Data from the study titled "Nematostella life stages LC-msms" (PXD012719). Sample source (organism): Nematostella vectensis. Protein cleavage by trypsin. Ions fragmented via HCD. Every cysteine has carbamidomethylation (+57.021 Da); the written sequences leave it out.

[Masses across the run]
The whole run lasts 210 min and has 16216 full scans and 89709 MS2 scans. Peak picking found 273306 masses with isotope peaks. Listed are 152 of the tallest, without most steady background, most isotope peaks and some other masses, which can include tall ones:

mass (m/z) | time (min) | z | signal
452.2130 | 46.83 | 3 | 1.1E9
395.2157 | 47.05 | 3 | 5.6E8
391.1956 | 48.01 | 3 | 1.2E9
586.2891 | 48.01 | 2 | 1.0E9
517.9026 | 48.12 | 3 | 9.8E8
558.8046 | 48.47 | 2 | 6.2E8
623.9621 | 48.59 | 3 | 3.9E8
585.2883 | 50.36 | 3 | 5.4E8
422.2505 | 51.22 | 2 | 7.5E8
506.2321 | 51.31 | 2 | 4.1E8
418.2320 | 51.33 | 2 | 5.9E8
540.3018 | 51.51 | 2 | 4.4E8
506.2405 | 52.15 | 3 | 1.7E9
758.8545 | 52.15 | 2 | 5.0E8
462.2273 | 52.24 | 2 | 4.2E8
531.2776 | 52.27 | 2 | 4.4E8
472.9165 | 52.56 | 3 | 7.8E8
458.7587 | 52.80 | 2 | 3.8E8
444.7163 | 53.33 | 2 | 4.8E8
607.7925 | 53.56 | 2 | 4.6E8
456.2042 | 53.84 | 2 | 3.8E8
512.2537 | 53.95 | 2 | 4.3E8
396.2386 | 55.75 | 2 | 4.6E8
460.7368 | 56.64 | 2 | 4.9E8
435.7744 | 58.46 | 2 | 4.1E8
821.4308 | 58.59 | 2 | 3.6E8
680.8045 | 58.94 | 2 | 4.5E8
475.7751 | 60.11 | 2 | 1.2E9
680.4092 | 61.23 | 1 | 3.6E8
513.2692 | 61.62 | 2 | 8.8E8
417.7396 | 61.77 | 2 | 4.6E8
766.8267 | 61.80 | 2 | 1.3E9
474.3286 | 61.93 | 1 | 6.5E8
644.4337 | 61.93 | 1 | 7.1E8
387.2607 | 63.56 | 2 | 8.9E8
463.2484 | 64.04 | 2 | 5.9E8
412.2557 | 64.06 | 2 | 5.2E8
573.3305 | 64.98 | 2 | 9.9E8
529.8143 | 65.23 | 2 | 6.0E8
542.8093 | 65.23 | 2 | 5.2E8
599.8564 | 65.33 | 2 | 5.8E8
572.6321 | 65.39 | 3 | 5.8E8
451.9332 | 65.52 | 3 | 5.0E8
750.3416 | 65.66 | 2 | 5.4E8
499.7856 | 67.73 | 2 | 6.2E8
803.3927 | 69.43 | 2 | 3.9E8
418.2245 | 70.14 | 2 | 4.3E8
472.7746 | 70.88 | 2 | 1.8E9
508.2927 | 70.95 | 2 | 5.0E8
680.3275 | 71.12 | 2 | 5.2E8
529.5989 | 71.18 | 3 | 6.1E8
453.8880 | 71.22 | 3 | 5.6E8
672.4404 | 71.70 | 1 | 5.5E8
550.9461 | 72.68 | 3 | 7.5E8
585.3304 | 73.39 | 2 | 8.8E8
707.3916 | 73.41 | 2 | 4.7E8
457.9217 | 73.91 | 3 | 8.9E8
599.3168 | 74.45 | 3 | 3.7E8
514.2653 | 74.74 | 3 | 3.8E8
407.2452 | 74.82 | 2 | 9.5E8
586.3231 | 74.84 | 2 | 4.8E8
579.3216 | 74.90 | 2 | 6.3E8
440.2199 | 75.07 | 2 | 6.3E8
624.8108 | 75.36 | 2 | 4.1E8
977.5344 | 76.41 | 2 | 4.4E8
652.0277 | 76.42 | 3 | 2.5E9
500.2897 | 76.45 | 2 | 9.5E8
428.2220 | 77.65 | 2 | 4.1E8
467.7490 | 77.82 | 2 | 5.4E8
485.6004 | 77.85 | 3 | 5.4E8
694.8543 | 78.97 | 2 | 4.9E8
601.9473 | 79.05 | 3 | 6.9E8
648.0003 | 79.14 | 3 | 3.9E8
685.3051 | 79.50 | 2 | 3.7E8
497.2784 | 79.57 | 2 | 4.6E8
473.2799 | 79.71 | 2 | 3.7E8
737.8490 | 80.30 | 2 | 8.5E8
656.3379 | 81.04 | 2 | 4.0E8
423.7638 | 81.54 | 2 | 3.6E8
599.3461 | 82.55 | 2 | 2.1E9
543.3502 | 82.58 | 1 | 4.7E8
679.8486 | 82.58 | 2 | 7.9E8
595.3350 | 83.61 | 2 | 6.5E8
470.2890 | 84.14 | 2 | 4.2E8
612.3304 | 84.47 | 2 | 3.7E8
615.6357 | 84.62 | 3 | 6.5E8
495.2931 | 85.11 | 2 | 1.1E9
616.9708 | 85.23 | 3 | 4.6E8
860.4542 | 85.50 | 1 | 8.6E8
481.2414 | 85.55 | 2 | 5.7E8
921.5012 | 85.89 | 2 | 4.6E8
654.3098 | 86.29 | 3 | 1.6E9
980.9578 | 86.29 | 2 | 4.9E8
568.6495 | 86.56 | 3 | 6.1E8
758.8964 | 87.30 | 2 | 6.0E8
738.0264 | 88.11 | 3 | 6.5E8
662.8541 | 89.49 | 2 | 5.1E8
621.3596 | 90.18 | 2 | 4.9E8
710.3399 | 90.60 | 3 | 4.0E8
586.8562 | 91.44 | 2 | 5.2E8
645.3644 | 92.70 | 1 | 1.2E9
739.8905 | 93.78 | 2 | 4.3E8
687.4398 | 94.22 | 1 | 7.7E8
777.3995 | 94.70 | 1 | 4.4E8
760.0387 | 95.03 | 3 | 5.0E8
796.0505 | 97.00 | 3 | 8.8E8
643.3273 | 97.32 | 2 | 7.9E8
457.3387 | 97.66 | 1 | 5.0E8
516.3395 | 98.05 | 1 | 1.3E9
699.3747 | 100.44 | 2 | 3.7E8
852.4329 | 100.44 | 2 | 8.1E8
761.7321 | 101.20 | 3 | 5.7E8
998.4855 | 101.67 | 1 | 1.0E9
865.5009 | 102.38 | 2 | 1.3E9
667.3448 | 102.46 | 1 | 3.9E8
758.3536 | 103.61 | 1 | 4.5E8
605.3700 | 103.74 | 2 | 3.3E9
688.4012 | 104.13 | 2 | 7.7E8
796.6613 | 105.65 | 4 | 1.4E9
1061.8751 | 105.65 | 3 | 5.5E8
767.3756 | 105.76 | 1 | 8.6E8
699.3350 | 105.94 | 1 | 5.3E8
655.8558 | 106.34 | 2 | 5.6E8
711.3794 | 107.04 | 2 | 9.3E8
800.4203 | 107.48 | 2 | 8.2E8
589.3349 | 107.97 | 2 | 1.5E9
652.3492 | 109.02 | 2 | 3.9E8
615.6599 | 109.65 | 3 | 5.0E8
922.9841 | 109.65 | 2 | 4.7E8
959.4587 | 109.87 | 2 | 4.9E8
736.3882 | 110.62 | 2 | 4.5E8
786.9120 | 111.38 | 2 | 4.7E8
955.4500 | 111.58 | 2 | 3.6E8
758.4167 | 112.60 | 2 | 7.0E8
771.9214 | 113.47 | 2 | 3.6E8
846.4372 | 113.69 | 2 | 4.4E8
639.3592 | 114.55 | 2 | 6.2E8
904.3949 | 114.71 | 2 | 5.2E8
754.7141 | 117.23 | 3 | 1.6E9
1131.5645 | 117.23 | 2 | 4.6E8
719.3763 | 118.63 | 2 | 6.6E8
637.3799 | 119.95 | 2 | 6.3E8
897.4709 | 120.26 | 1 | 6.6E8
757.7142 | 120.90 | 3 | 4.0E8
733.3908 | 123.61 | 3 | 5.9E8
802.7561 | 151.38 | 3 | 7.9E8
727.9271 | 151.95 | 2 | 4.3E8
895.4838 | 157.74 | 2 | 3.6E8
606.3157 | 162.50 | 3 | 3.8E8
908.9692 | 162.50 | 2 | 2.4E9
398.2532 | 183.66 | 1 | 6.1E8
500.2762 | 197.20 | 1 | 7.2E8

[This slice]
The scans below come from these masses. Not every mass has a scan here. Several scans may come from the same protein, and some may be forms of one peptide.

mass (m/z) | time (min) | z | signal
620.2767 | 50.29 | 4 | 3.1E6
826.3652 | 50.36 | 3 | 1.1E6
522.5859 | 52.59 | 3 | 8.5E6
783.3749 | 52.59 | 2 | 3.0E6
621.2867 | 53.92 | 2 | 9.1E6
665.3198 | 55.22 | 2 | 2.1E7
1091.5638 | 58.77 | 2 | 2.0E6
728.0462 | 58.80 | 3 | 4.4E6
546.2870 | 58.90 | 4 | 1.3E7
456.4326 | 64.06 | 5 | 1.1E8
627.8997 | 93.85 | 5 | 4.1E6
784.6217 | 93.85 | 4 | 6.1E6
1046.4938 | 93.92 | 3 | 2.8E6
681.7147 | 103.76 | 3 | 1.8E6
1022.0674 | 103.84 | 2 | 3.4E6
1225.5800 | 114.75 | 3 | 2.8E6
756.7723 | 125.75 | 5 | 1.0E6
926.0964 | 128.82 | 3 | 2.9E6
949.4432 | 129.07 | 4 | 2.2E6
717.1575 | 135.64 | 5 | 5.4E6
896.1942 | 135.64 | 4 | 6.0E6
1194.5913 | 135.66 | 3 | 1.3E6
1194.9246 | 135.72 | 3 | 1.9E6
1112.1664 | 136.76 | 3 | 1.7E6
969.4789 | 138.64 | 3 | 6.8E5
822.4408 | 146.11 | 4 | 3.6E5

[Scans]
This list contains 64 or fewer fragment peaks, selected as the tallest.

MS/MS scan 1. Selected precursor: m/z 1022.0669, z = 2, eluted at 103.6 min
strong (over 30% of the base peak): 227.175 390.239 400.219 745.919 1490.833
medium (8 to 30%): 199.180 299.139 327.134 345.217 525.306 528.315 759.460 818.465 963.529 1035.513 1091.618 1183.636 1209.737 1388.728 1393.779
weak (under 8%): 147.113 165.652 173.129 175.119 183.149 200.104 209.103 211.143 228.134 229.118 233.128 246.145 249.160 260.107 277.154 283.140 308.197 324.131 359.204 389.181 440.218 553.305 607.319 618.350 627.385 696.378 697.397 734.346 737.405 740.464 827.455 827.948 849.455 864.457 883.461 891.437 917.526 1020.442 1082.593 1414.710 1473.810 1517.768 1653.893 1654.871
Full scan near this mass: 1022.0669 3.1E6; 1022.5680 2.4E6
Interpreted peaks: y2 +QV = 246.145 | y4 +PG = 400.219 | y5 +K = 528.315 | y6 +V = 627.385 | y7 +L = 740.464 | y10 +NNN = 1082.593 | y11 +T = 1183.636 | y13 +PI = 1393.779 | y13++ = 697.397 | y14 +P = 1490.833 | y14++ = 745.919 | y15 +Y = 1653.893 | y15++ = 827.455 | b2 +IL = 227.175 | b3 +Y = 390.239 | b4 +Y = 553.305 | b17++ = 963.529 | y2-H2O = 228.134 | y2-NH3 = 229.118 | y14-NH3 = 1473.810 | y14-NH3++ = 737.405 | a2 = 199.180 | a4 = 525.306 | internal-PI-CO = 183.149 | internal-PI = 211.143 | internal-LY-CO = 249.160 | internal-LY = 277.154 | internal-PGQ = 283.140 | internal-YY-CO = 299.139 | internal-PPI = 308.197 | internal-YY = 327.134 | internal-LYY = 440.218
Likeliest peptide: ILYYPPITNNNLVKPGQV (prob. 0.99)

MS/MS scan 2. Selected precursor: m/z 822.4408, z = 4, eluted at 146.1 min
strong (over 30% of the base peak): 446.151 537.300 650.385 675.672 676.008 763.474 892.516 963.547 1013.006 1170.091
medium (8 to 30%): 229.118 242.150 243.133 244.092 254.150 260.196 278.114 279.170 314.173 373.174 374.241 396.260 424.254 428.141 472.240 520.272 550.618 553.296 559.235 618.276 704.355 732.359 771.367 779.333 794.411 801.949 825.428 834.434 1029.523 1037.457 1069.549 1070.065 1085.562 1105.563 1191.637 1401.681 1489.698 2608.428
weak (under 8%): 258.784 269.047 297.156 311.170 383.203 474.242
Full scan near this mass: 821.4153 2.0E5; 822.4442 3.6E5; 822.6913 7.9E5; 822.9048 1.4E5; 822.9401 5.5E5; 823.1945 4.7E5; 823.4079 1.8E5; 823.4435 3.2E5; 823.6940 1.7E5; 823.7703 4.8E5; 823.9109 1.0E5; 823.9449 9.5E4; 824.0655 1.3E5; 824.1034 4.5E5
Interpreted peaks: y2 +LK = 260.196 | y3 +N = 374.241 | y4 +Y = 537.300 | y5 +I = 650.385 | y6 +L = 763.474 | y7 +E = 892.516 | y8 +A = 963.547 | y4-NH3 = 520.272 | internal-VPG = 254.150 | internal-PGVG = 311.170 | internal-PGVGL = 424.254
Likeliest peptide: SVPGVGLISPPPHHDIYSIEDLAELIYNLK (prob. 0.60)

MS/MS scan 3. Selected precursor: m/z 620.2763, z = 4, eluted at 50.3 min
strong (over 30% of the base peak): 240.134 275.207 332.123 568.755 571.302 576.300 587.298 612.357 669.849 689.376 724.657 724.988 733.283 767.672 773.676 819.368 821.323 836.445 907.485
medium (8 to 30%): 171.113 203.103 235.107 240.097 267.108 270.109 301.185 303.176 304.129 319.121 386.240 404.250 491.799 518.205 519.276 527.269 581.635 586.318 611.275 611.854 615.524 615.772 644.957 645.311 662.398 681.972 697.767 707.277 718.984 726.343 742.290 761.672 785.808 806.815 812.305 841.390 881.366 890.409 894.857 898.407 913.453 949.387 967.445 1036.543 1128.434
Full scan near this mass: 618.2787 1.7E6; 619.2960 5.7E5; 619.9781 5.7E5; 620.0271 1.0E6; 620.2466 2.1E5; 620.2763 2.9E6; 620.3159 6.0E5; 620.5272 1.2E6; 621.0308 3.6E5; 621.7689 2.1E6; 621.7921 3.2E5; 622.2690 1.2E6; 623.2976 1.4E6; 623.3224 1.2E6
Interpreted peaks: y2 +KK = 275.207 | y3 +E = 404.250 | y4 +D = 519.276 | y5 +G = 576.300 | y6 +L = 689.376 | y7 +F = 836.445 | y8 +A = 907.485 | y10++ +HE = 587.298 | y12++ +YD = 726.343 | y14++ +TE = 841.390 | y15++ +N = 898.407 | y16+++ +H = 644.957 | y19+++ +EQE = 773.676 | b13++ = 785.808 | b14++ +A = 821.323 | b15++ +F = 894.857 | y3-H2O = 386.240 | b3-H2O = 270.109 | precursor-H2O++++ = 615.524 | precursor-NH3++++ = 615.772
Likeliest peptide: GTEQEHNTEYDHEAFLGDEKK via the M+1 peak (prob. 0.99)

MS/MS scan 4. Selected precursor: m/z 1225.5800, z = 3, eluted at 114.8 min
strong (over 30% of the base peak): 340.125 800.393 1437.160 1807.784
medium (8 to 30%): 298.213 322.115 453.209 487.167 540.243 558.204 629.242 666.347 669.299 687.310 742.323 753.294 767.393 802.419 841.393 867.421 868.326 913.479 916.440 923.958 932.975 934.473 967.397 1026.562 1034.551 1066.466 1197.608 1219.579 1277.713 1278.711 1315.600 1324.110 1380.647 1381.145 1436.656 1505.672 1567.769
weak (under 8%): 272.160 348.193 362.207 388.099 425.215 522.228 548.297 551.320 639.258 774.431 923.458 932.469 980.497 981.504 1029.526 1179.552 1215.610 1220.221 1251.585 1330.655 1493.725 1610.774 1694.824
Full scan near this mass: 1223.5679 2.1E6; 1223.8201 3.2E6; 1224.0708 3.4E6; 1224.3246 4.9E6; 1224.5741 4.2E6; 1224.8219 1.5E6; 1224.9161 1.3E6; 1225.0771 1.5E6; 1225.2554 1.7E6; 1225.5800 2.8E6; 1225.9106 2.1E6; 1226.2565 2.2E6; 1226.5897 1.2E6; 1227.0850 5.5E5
Interpreted peaks: y6 = 666.347 | y7 +T = 767.393 | y10 +PAV = 1034.551 | y11 +Y = 1197.608 | y26++ = 1436.656 | b3 +SIA = 272.160 | b7 = 802.419 | a7 = 774.431 | precursor-NH3+++ = 1219.579 | y26++ 13C = 1437.160
Likeliest peptide: SIAFFVHPDDDVMVECLDGSNKYPAVTGGEYLK via the M+1 peak (prob. 0.55) or SIAFFVHPDDDVMVECLDGSN[+0.9840]KYPAVTGGEYLK (prob. 0.05)

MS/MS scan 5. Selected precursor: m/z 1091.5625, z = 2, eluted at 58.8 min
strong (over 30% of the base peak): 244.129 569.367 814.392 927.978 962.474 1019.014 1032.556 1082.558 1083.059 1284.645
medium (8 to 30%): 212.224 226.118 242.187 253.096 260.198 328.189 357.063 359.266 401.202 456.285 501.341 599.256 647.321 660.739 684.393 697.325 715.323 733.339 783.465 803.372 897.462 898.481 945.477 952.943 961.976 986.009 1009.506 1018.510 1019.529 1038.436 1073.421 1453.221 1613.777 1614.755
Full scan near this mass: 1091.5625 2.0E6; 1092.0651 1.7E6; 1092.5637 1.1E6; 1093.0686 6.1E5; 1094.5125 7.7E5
Interpreted peaks: y2 +LK = 260.198 | y5 +EEE = 647.321 | y9 = 1032.556 | y11 +HD = 1284.645 | y14 +DVD = 1613.777 | y16++ +KI = 927.978 | b3 +LVD = 328.189 | b4 +K = 456.285 | b5 +I = 569.367 | b6 +D = 684.393 | b7 +V = 783.465 | b8 +D = 898.481 | b16++ = 897.462 | b17++ +E = 961.976 | b18++ +L = 1018.510 | y2-H2O = 242.187 | b18-H2O++ = 1009.506 | precursor-H2O++ = 1082.558 | precursor-NH3++ = 1083.059 | internal-DK = 244.129 | internal-DH = 253.096 | b17++ 13C = 962.474 | b18++ 13C = 1019.014
Likeliest peptide: LVDKIDVDHDGKVTEEELK (prob. 0.99)

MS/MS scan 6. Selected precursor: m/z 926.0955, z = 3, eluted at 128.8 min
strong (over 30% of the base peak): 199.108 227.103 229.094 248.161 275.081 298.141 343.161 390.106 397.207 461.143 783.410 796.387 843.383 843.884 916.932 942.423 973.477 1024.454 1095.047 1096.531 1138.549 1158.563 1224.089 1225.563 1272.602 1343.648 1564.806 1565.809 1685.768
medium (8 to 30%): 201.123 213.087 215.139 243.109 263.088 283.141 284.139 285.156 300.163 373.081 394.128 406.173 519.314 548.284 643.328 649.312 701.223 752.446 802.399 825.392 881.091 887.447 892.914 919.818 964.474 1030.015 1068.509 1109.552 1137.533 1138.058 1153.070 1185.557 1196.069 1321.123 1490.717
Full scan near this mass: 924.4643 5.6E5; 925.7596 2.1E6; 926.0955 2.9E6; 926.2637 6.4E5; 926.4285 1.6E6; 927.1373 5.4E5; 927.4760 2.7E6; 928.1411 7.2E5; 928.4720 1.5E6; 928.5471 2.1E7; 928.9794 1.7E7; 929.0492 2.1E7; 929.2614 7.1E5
Interpreted peaks: y5++ = 298.141 | y14 = 1685.768 | y14++ = 843.383 | y15++ +V = 892.914 | b2 +SL = 201.123 | y8-H2O = 942.423 | y14++ 13C = 843.884
Likeliest peptide: SLPEAVMMMVPEAWQNDHLMSTEK via the M+2 peak (prob. 0.55)

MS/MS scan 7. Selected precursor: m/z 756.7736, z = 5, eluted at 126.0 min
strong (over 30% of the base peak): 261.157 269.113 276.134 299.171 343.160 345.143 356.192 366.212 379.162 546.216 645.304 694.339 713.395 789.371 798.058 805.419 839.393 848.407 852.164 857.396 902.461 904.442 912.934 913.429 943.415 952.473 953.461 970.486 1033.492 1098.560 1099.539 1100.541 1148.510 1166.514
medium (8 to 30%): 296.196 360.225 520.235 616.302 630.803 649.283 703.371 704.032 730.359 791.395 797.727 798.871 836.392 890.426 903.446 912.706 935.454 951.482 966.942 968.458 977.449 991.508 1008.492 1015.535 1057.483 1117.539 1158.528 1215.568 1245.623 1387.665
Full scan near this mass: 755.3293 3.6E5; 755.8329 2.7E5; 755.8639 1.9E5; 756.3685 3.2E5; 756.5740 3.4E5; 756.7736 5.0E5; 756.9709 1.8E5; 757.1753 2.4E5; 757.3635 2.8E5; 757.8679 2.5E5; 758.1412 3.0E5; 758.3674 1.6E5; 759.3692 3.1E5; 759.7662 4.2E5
Interpreted peaks: y2 +NK = 261.157 | y3 +V = 360.225 | y7 = 789.371 | y8 +I = 902.461 | y9 +L = 1015.535 | y15++ = 805.419 | y22+++ = 797.727 | y23++ +V = 1245.623 | b11 = 1387.665 | b11++ = 694.339 | b16++ = 966.942 | b7-NH3 = 857.396 | y22+++ 13C = 798.058
Likeliest peptide: MDKDEVRDWIVPADFDHVGAEVTHLINEADVNK via the M+2 peak (prob. 0.90)

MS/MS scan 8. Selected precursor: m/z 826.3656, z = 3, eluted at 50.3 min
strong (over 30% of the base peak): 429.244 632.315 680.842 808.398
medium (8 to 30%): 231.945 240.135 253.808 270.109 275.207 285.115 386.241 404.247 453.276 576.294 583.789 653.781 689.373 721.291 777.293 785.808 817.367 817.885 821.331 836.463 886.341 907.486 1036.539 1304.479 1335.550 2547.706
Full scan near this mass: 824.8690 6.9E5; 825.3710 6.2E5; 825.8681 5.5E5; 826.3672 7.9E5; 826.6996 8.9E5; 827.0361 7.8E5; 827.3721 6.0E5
Interpreted peaks: y2 +KK = 275.207 | y3 +E = 404.247 | y5 +GD = 576.294 | y6 +L = 689.373 | y7 +F = 836.463 | y8 +A = 907.486 | y9 +E = 1036.539 | b11 = 1304.479 | b12++ +H = 721.291 | b13++ +E = 785.808 | b14++ +A = 821.331 | y3-H2O = 386.241 | b3-H2O = 270.109 | b13-NH3++ = 777.293 | b15-NH3++ = 886.341
Likeliest peptide: GTEQEHNTEYDHEAFLGDEKK (prob. 0.90)

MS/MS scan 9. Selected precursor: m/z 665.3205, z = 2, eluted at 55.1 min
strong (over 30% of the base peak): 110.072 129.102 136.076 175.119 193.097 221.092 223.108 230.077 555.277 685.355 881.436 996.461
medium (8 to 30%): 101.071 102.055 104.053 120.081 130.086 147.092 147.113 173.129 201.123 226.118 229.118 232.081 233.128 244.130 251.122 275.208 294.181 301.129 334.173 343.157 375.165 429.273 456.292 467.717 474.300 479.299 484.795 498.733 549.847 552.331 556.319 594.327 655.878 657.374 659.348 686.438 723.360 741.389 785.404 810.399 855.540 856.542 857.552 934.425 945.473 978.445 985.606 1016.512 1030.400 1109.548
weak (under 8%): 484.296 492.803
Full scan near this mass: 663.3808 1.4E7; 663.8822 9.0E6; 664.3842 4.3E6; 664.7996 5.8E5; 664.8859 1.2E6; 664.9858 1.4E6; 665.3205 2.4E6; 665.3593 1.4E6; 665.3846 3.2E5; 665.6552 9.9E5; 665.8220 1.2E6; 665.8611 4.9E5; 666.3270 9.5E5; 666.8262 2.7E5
Interpreted peaks: -
Likeliest peptide: unassigned

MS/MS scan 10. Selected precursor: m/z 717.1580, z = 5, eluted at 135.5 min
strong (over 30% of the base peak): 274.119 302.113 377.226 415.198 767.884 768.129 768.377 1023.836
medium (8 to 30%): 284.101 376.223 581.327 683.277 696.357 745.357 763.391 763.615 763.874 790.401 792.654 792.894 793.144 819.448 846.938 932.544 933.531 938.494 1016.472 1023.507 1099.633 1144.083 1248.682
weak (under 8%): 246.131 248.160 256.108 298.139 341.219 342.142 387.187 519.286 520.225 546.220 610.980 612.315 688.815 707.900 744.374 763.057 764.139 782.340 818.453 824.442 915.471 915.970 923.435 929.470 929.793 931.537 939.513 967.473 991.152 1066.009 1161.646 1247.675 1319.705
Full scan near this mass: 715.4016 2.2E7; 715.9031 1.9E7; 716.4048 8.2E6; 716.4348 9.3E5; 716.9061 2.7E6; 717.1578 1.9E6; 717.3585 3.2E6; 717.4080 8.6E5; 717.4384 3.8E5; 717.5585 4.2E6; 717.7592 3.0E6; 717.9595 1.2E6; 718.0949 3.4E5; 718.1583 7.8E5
Interpreted peaks: y2 +TK = 248.160 | y5 +GYL = 581.327 | y6 +D = 696.357 | y8 +NK = 938.494 | y9++ +V = 519.286 | y11++ +AD = 612.315 | y14++ +INE = 790.401 | y15++ +L = 846.938 | y16++ +H = 915.471 | y21++ = 1144.083 | y21+++ = 763.057 | y26+++ = 967.473 | y27+++ +A = 991.152 | y28+++ +P = 1023.507 | b2 +DW = 302.113 | b3 +I = 415.198 | b2-H2O = 284.101 | a2 = 274.119 | internal-LIN = 341.219 | internal-PADFD = 546.220 | internal-PADFDH = 683.277 | y21+++ 13C = 763.391 | y16++ 13C = 915.970 | y28+++ 13C = 1023.836
Likeliest peptide: DWIVPADFDHVGAEVTHLINEADVNKDGYLTK (prob. 0.99)

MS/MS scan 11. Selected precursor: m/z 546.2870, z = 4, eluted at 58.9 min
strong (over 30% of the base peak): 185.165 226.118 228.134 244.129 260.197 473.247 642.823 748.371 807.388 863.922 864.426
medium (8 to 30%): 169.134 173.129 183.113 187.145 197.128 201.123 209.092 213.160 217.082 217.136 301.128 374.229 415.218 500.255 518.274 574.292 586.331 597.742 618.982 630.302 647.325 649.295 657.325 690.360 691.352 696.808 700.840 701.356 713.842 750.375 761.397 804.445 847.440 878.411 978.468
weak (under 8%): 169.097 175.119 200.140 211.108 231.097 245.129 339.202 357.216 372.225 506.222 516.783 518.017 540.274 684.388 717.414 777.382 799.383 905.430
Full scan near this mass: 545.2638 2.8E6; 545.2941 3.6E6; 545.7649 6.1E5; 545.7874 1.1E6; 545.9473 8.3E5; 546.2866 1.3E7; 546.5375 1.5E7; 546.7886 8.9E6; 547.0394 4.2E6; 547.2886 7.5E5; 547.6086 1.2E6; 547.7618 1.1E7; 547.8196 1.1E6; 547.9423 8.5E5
Same neutral mass as scan 5, in a different charge state and at about the same time. Shared peaks include that scan's b6, y2 and y5.
Interpreted peaks: y2 +LK = 260.197 | y4 +EE = 518.274 | y5 +E = 647.325 | y6 +T = 748.371 | y7 +V = 847.440 | y9++ +GK = 516.783 | y10++ +D = 574.292 | y11++ +H = 642.823 | y13+++ +VD = 500.255 | y14++ +D = 807.388 | y15++ +I = 863.922 | y16+++ +K = 618.982 | y17+++ +D = 657.325 | y18+++ +V = 690.360 | y18++++ = 518.017 | b2 +LV = 213.160 | b6 = 684.388 | y5-NH3 = 630.302 | y7-H2O++ = 415.218 | a2 = 185.165 | internal-VT-CO = 173.129 | internal-VT-H2O = 183.113 | internal-VT = 201.123 | internal-TE = 231.097 | internal-DK = 244.129 | internal-DKI = 357.216 | y15++ 13C = 864.426
Likeliest peptide: LVDKIDVDHDGKVTEEELK (prob. 0.99)

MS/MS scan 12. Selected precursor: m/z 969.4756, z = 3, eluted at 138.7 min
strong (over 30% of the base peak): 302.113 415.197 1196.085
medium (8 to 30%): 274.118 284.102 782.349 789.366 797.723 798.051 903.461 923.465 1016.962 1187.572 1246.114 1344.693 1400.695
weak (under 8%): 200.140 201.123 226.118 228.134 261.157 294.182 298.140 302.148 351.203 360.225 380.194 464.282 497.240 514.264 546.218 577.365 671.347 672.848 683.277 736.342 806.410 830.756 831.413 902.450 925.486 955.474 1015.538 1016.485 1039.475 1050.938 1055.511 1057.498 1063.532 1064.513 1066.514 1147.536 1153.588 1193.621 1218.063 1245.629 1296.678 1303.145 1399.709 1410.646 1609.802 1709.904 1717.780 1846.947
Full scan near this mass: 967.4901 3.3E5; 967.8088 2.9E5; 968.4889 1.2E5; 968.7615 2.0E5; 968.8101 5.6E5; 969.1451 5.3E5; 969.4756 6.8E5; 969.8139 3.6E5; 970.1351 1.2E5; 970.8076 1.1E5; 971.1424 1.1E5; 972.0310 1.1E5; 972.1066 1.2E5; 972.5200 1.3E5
Interpreted peaks: y2 +NK = 261.157 | y3 +V = 360.225 | y7 = 789.366 | y8 +I = 902.450 | y9 +L = 1015.538 | y15 = 1609.802 | y17++ +HV = 923.465 | y21++ = 1147.536 | y22++ +P = 1196.085 | y23++ +V = 1245.629 | b2 +DW = 302.113 | b3 +I = 415.197 | b4 +V = 514.264 | y22-NH3++ = 1187.572 | b2-H2O = 284.102 | a2 = 274.118 | internal-IN-CO = 200.140 | internal-VT = 201.123 | internal-IN = 228.134 | internal-PADFD = 546.218 | internal-PADFDH = 683.277 | y8 13C = 903.461
Likeliest peptide: DWIVPADFDHVGAEVTHLINEADVNK via the M+2 peak (prob. 0.90)

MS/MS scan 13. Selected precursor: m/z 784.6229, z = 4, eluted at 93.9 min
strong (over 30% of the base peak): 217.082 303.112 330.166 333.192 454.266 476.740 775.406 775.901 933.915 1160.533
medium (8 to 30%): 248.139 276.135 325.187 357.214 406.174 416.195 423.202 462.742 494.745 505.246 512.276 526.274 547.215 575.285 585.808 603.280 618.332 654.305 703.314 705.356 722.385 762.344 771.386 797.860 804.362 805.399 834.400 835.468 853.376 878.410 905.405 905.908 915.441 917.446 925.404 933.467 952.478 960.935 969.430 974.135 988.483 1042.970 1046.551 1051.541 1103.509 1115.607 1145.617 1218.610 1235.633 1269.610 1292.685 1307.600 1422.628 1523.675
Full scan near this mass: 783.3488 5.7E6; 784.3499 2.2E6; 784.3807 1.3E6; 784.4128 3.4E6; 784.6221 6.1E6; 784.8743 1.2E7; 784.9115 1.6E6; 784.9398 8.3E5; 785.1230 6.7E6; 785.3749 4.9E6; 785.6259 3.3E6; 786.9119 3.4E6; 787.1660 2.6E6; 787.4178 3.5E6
Interpreted peaks: y4 = 547.215 | y5 +R = 703.314 | y6 +T = 804.362 | y7 +L = 917.446 | y8 +A = 988.483 | y8++ = 494.745 | y9 +D = 1103.509 | y10 +G = 1160.533 | y11 +F = 1307.600 | y11++ = 654.305 | y12 +D = 1422.628 | y13 +T = 1523.675 | y13++ = 762.344 | y14++ +A = 797.860 | y16++ +SQ = 905.405 | y17++ +G = 933.915 | y18++ +A = 969.430 | y19++ +F = 1042.970 | b2 +SE = 217.082 | b3 +I = 330.166 | b8 = 952.478 | b8++ = 476.740 | b9 +V = 1051.541 | b9++ = 526.274 | b14++ = 771.386 | y15-NH3++ = 853.376 | y17-NH3++ = 925.404 | internal-FAG = 276.135 | internal-IDK = 357.214 | y16++ 13C = 905.908
Likeliest peptide: SEIIDKHEVFAGSQATDFGDALTRHDEF (prob. 0.99)

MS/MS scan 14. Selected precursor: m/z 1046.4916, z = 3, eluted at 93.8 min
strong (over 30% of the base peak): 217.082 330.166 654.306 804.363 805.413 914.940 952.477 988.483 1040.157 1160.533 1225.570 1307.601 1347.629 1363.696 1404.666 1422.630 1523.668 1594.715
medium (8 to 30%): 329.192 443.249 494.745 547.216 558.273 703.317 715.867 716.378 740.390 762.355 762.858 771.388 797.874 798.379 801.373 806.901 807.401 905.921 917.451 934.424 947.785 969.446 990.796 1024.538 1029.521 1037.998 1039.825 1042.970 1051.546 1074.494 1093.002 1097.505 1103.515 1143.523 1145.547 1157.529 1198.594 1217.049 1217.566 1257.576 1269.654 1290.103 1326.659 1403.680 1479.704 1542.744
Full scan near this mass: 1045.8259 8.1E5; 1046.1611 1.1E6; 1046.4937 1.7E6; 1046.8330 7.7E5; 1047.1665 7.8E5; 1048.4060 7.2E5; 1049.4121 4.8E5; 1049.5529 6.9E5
Interpreted peaks: y4 = 547.216 | y5 +R = 703.317 | y6 +T = 804.363 | y7 +L = 917.451 | y8 +A = 988.483 | y8++ = 494.745 | y9 +D = 1103.515 | y10 +G = 1160.533 | y11 +F = 1307.601 | y11++ = 654.306 | y12 +D = 1422.630 | y13 +T = 1523.668 | y13++ = 762.355 | y14 +A = 1594.715 | y14++ = 797.874 | y18++ = 969.446 | y19++ +F = 1042.970 | y22++ +HEV = 1225.570 | y25++ +IDK = 1403.680 | b2 +SE = 217.082 | b3 +I = 330.166 | b4 +I = 443.249 | b5 +D = 558.273 | b8 +KHE = 952.477 | b9 +V = 1051.546 | b10 +F = 1198.594 | b11 +A = 1269.654 | b12 +G = 1326.659 | b14++ +SQ = 771.388 | b15++ +A = 806.901 | b17++ +TD = 914.940 | b20++ +FGD = 1074.494 | y10-NH3 = 1143.523 | y22-NH3++ = 1217.049 | b7-H2O = 805.413 | b14-NH3++ = 762.858 | b15-NH3++ = 798.379 | b17-H2O++ = 905.921 | precursor-H2O+++ = 1039.825 | precursor-NH3+++ = 1040.157 | b15++ 13C = 807.401
Likeliest peptide: SEIIDKHEVFAGSQATDFGDALTRHDEF via the M+2 peak (prob. 0.99)

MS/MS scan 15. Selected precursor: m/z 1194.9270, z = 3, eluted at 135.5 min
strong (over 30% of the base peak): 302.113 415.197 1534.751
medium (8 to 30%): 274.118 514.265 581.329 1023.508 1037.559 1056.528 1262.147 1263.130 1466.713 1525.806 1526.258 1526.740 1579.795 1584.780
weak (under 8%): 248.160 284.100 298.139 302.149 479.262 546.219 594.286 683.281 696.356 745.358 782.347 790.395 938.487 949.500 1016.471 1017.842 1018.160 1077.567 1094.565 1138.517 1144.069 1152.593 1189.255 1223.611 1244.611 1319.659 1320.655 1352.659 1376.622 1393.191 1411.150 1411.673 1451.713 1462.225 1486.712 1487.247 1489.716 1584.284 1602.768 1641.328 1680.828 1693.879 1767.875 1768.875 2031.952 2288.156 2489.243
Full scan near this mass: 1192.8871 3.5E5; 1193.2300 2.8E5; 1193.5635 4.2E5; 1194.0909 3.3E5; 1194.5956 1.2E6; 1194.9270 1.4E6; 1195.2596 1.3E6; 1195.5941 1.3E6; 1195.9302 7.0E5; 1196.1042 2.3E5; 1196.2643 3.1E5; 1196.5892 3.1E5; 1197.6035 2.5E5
Interpreted peaks: y2 +TK = 248.160 | y5 +GYL = 581.329 | y6 +D = 696.356 | y8 +NK = 938.487 | y9 +V = 1037.559 | y10 +D = 1152.593 | y12 +EA = 1352.659 | y13 +N = 1466.713 | y14 +I = 1579.795 | y14++ = 790.395 | y23++ = 1262.147 | y24++ +D = 1319.659 | y25++ +F = 1393.191 | y28++ +PAD = 1534.751 | y29++ +V = 1584.284 | y29+++ = 1056.528 | b2 +DW = 302.113 | b3 +I = 415.197 | b4 +V = 514.265 | b2-H2O = 284.100 | a2 = 274.118 | internal-PADFD = 546.219 | internal-PADFDH = 683.281 | y29++ 13C = 1584.780
Likeliest peptide: DWIVPADFDHVGAEVTHLINEADVNKDGYLTK via the M+1 peak (prob. 0.99)

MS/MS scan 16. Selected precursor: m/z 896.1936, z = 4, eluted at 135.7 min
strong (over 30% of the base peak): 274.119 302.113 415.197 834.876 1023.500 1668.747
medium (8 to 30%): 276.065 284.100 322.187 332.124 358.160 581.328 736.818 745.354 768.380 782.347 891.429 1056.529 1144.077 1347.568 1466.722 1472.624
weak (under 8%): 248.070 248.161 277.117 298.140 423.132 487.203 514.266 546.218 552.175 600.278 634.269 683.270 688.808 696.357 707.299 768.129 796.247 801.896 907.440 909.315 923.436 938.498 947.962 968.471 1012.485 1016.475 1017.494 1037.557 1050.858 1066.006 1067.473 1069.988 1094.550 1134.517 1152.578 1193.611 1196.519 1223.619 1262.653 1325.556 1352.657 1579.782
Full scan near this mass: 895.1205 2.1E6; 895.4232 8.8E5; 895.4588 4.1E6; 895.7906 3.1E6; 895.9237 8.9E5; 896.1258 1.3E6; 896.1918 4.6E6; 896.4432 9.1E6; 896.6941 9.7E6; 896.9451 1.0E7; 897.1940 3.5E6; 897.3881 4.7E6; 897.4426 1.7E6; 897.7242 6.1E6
Same neutral mass as scan 10, in a different charge state and at about the same time. The peaks in common include scan 10's b2, b3, y2, y5, y6, y8, y21++ and y28+++.
Interpreted peaks: y2 +TK = 248.161 | y5 +GYL = 581.328 | y6 +D = 696.357 | y8 +NK = 938.498 | y9 +V = 1037.557 | y10 +D = 1152.578 | y11 +A = 1223.619 | y12 +E = 1352.657 | y13 +N = 1466.722 | y14 +I = 1579.782 | y21++ = 1144.077 | y22++ +V = 1193.611 | y28+++ = 1023.500 | y29+++ +V = 1056.529 | b2 +DW = 302.113 | b3 +I = 415.197 | b4 +V = 514.266 | b10 = 1196.519 | b2-H2O = 284.100 | a2 = 274.119 | internal-PADFD = 546.218
Likeliest peptide: DWIVPADFDHVGAEVTHLINEADVNKDGYLTK (prob. 0.90)

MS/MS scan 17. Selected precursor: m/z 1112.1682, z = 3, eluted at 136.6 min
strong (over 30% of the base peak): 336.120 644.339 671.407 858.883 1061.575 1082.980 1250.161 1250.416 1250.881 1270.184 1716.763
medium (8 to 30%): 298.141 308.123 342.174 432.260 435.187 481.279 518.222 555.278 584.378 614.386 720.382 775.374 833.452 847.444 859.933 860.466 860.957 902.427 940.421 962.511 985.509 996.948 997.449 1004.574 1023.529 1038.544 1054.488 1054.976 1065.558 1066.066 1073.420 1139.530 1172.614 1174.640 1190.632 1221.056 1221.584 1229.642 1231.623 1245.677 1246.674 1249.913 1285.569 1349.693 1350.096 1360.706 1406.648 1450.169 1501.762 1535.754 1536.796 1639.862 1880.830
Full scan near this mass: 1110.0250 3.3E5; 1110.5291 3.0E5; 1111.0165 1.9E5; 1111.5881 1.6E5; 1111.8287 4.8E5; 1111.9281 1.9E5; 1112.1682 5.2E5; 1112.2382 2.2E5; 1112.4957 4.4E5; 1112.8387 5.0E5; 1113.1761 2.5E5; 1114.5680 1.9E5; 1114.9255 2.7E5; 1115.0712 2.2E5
Interpreted peaks: y3 +WVK = 432.260 | y5 +PD = 644.339 | y7 +EE = 902.427 | y14 = 1716.763 | y14++ = 858.883 | y15++ +Y = 940.421 | y16++ +L = 996.948 | y18++ +GD = 1082.980 | y19++ +L = 1139.530 | y20++ +Y = 1221.056 | y21++ +E = 1285.569 | y22++ +E = 1350.096 | y23++ +L = 1406.648 | y24++ +S = 1450.169 | y26+++ +YV = 1054.488 | b3 +DGY = 336.120 | b4 +V = 435.187 | a3 = 308.123 | y16++ 13C = 997.449
Likeliest peptide: DGYVSLEEYLGDLYPESEKEDEEPDWVK via the M+1 peak (prob. 0.99)

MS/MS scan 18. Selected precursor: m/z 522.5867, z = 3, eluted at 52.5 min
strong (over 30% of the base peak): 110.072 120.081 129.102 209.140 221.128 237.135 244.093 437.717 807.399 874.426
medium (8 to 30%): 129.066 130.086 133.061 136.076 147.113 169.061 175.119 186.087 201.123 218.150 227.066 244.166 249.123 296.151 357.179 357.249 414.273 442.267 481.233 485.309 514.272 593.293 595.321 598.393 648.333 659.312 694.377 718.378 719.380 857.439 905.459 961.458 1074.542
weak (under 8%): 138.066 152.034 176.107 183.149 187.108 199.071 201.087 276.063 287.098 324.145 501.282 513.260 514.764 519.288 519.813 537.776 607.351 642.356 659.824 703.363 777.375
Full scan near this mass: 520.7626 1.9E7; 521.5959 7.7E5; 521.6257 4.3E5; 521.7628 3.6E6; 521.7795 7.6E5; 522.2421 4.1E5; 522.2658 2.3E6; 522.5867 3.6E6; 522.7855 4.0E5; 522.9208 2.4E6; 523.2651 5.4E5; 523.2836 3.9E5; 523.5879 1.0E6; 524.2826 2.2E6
Interpreted peaks: y1 +R = 175.119 | y4 +SKE = 519.288 | y5 +E = 648.333 | y6 +E = 777.375 | y7 +P = 874.426 | y7++ = 437.717 | y8 +S = 961.458 | y8++ = 481.233 | y9 +L = 1074.542 | y9++ = 537.776 | y11++ +DQ = 659.312 | b2 +TF = 249.123 | y4-H2O = 501.282 | y10-NH3++ = 593.293 | a2 = 221.128 | internal-DQL = 357.179 | Imm-F = 120.081
Likeliest peptide: TFDQLSPEESKER (prob. 0.99)

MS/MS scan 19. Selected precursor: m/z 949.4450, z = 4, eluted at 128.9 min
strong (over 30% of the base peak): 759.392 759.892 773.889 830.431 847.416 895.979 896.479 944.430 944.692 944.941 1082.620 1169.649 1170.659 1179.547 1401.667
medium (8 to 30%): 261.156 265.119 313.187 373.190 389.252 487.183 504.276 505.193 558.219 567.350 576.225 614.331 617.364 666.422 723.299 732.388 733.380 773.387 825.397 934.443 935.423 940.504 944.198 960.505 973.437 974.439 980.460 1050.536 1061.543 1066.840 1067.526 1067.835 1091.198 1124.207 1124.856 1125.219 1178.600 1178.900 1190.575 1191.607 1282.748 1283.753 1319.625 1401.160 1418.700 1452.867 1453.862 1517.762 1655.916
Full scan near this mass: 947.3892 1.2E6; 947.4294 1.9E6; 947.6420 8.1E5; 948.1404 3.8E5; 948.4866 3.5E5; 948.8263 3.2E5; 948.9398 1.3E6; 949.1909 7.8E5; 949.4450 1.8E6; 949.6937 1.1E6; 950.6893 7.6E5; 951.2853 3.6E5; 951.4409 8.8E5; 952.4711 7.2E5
Interpreted peaks: y2 +NK = 261.156 | y3 +K = 389.252 | y4 +D = 504.276 | y5 +I = 617.364 | y6 +D = 732.388 | y7 +D = 847.416 | y8 +L = 960.505 | y9 +T = 1061.543 | y10 +E = 1190.575 | y11 +E = 1319.625 | y12 +V = 1418.700 | y13 +V = 1517.762 | y13++ = 759.392 | y23++ = 1401.160 | y23+++ = 934.443 | y26+++ +FLH = 1066.840 | y28+++ +TA = 1124.207 | y12-NH3 = 1401.667 | b4-H2O = 505.193 | b5-H2O = 576.225 | b6-H2O = 723.299 | b8-H2O = 973.437 | precursor-H2O++++ = 944.198 | precursor-NH3++++ = 944.430 | y13++ 13C = 759.892 | b8-H2O 13C = 974.439
Likeliest peptide: EEYTAFLHPEEYEYMKDVVVEETLDDIDKNK via the M+3 peak (prob. 0.99)

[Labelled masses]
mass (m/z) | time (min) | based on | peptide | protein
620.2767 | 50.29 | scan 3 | GTEQEHNTEYDHEAFLGDEKK via the M+1 peak | Reticulocalbin-3 (A7SUH8)
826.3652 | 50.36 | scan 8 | GTEQEHNTEYDHEAFLGDEKK | Reticulocalbin-3 (A7SUH8)
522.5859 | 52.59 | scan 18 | TFDQLSPEESKER | Reticulocalbin-3 (A7SUH8)
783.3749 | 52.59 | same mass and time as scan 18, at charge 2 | TFDQLSPEESKER | Reticulocalbin-3 (A7SUH8)
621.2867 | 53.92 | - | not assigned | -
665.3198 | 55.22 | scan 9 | not assigned | -
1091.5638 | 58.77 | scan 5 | LVDKIDVDHDGKVTEEELK | Reticulocalbin-3 (A7SUH8)
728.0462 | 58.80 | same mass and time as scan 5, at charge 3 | LVDKIDVDHDGKVTEEELK | Reticulocalbin-3 (A7SUH8)
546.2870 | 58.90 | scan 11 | LVDKIDVDHDGKVTEEELK | Reticulocalbin-3 (A7SUH8)
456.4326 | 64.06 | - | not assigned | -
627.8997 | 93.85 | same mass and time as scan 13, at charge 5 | SEIIDKHEVFAGSQATDFGDALTRHDEF | Reticulocalbin-3 (A7SUH8)
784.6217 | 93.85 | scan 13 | SEIIDKHEVFAGSQATDFGDALTRHDEF | Reticulocalbin-3 (A7SUH8)
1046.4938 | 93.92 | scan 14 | SEIIDKHEVFAGSQATDFGDALTRHDEF via the M+2 peak | Reticulocalbin-3 (A7SUH8)
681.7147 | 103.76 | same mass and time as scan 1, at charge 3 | ILYYPPITNNNLVKPGQV | Non-haem dioxygenase N-terminal domain-containing protein (A7S6H3)
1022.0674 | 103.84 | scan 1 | ILYYPPITNNNLVKPGQV | Non-haem dioxygenase N-terminal domain-containing protein (A7S6H3)
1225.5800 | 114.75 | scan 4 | SIAFFVHPDDDVMVECLDGSNKYPAVTGGEYLK via the M+1 peak (uncertain) | Non-haem dioxygenase N-terminal domain-containing protein (A7S6H3), if the peptide is right
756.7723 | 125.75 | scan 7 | MDKDEVRDWIVPADFDHVGAEVTHLINEADVNK via the M+2 peak | Reticulocalbin-3 (A7SUH8)
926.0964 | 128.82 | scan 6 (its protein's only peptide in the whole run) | SLPEAVMMMVPEAWQNDHLMSTEK via the M+2 peak (uncertain) | glutamate synthase (NADH) (A7SC78), if the peptide is right (rests on one peptide)
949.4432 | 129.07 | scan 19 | EEYTAFLHPEEYEYMKDVVVEETLDDIDKNK via the M+3 peak | Reticulocalbin-3 (A7SUH8)
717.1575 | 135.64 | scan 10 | DWIVPADFDHVGAEVTHLINEADVNKDGYLTK | Reticulocalbin-3 (A7SUH8)
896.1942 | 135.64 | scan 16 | DWIVPADFDHVGAEVTHLINEADVNKDGYLTK | Reticulocalbin-3 (A7SUH8)
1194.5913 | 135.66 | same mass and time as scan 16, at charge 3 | DWIVPADFDHVGAEVTHLINEADVNKDGYLTK | Reticulocalbin-3 (A7SUH8)
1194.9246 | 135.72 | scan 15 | DWIVPADFDHVGAEVTHLINEADVNKDGYLTK via the M+1 peak | Reticulocalbin-3 (A7SUH8)
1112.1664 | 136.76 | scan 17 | DGYVSLEEYLGDLYPESEKEDEEPDWVK via the M+1 peak | Reticulocalbin-3 (A7SUH8)
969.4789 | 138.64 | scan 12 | DWIVPADFDHVGAEVTHLINEADVNK via the M+2 peak | Reticulocalbin-3 (A7SUH8)
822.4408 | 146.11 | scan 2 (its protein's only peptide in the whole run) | SVPGVGLISPPPHHDIYSIEDLAELIYNLK (uncertain) | glutamate synthase (NADH) (A7SC78), if the peptide is right (rests on one peptide)

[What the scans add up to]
- Scans 3, 5, 7, 8, 10, 11, 12, 13, 14, 15, 16, 17, 18 and 19: 9 peptides of Reticulocalbin-3 (NEMVEDRAFT_v1g174458, A7SUH8). These scans cover residues 40-73, 77-95, 190-248 and 266-332 of its 332 residues.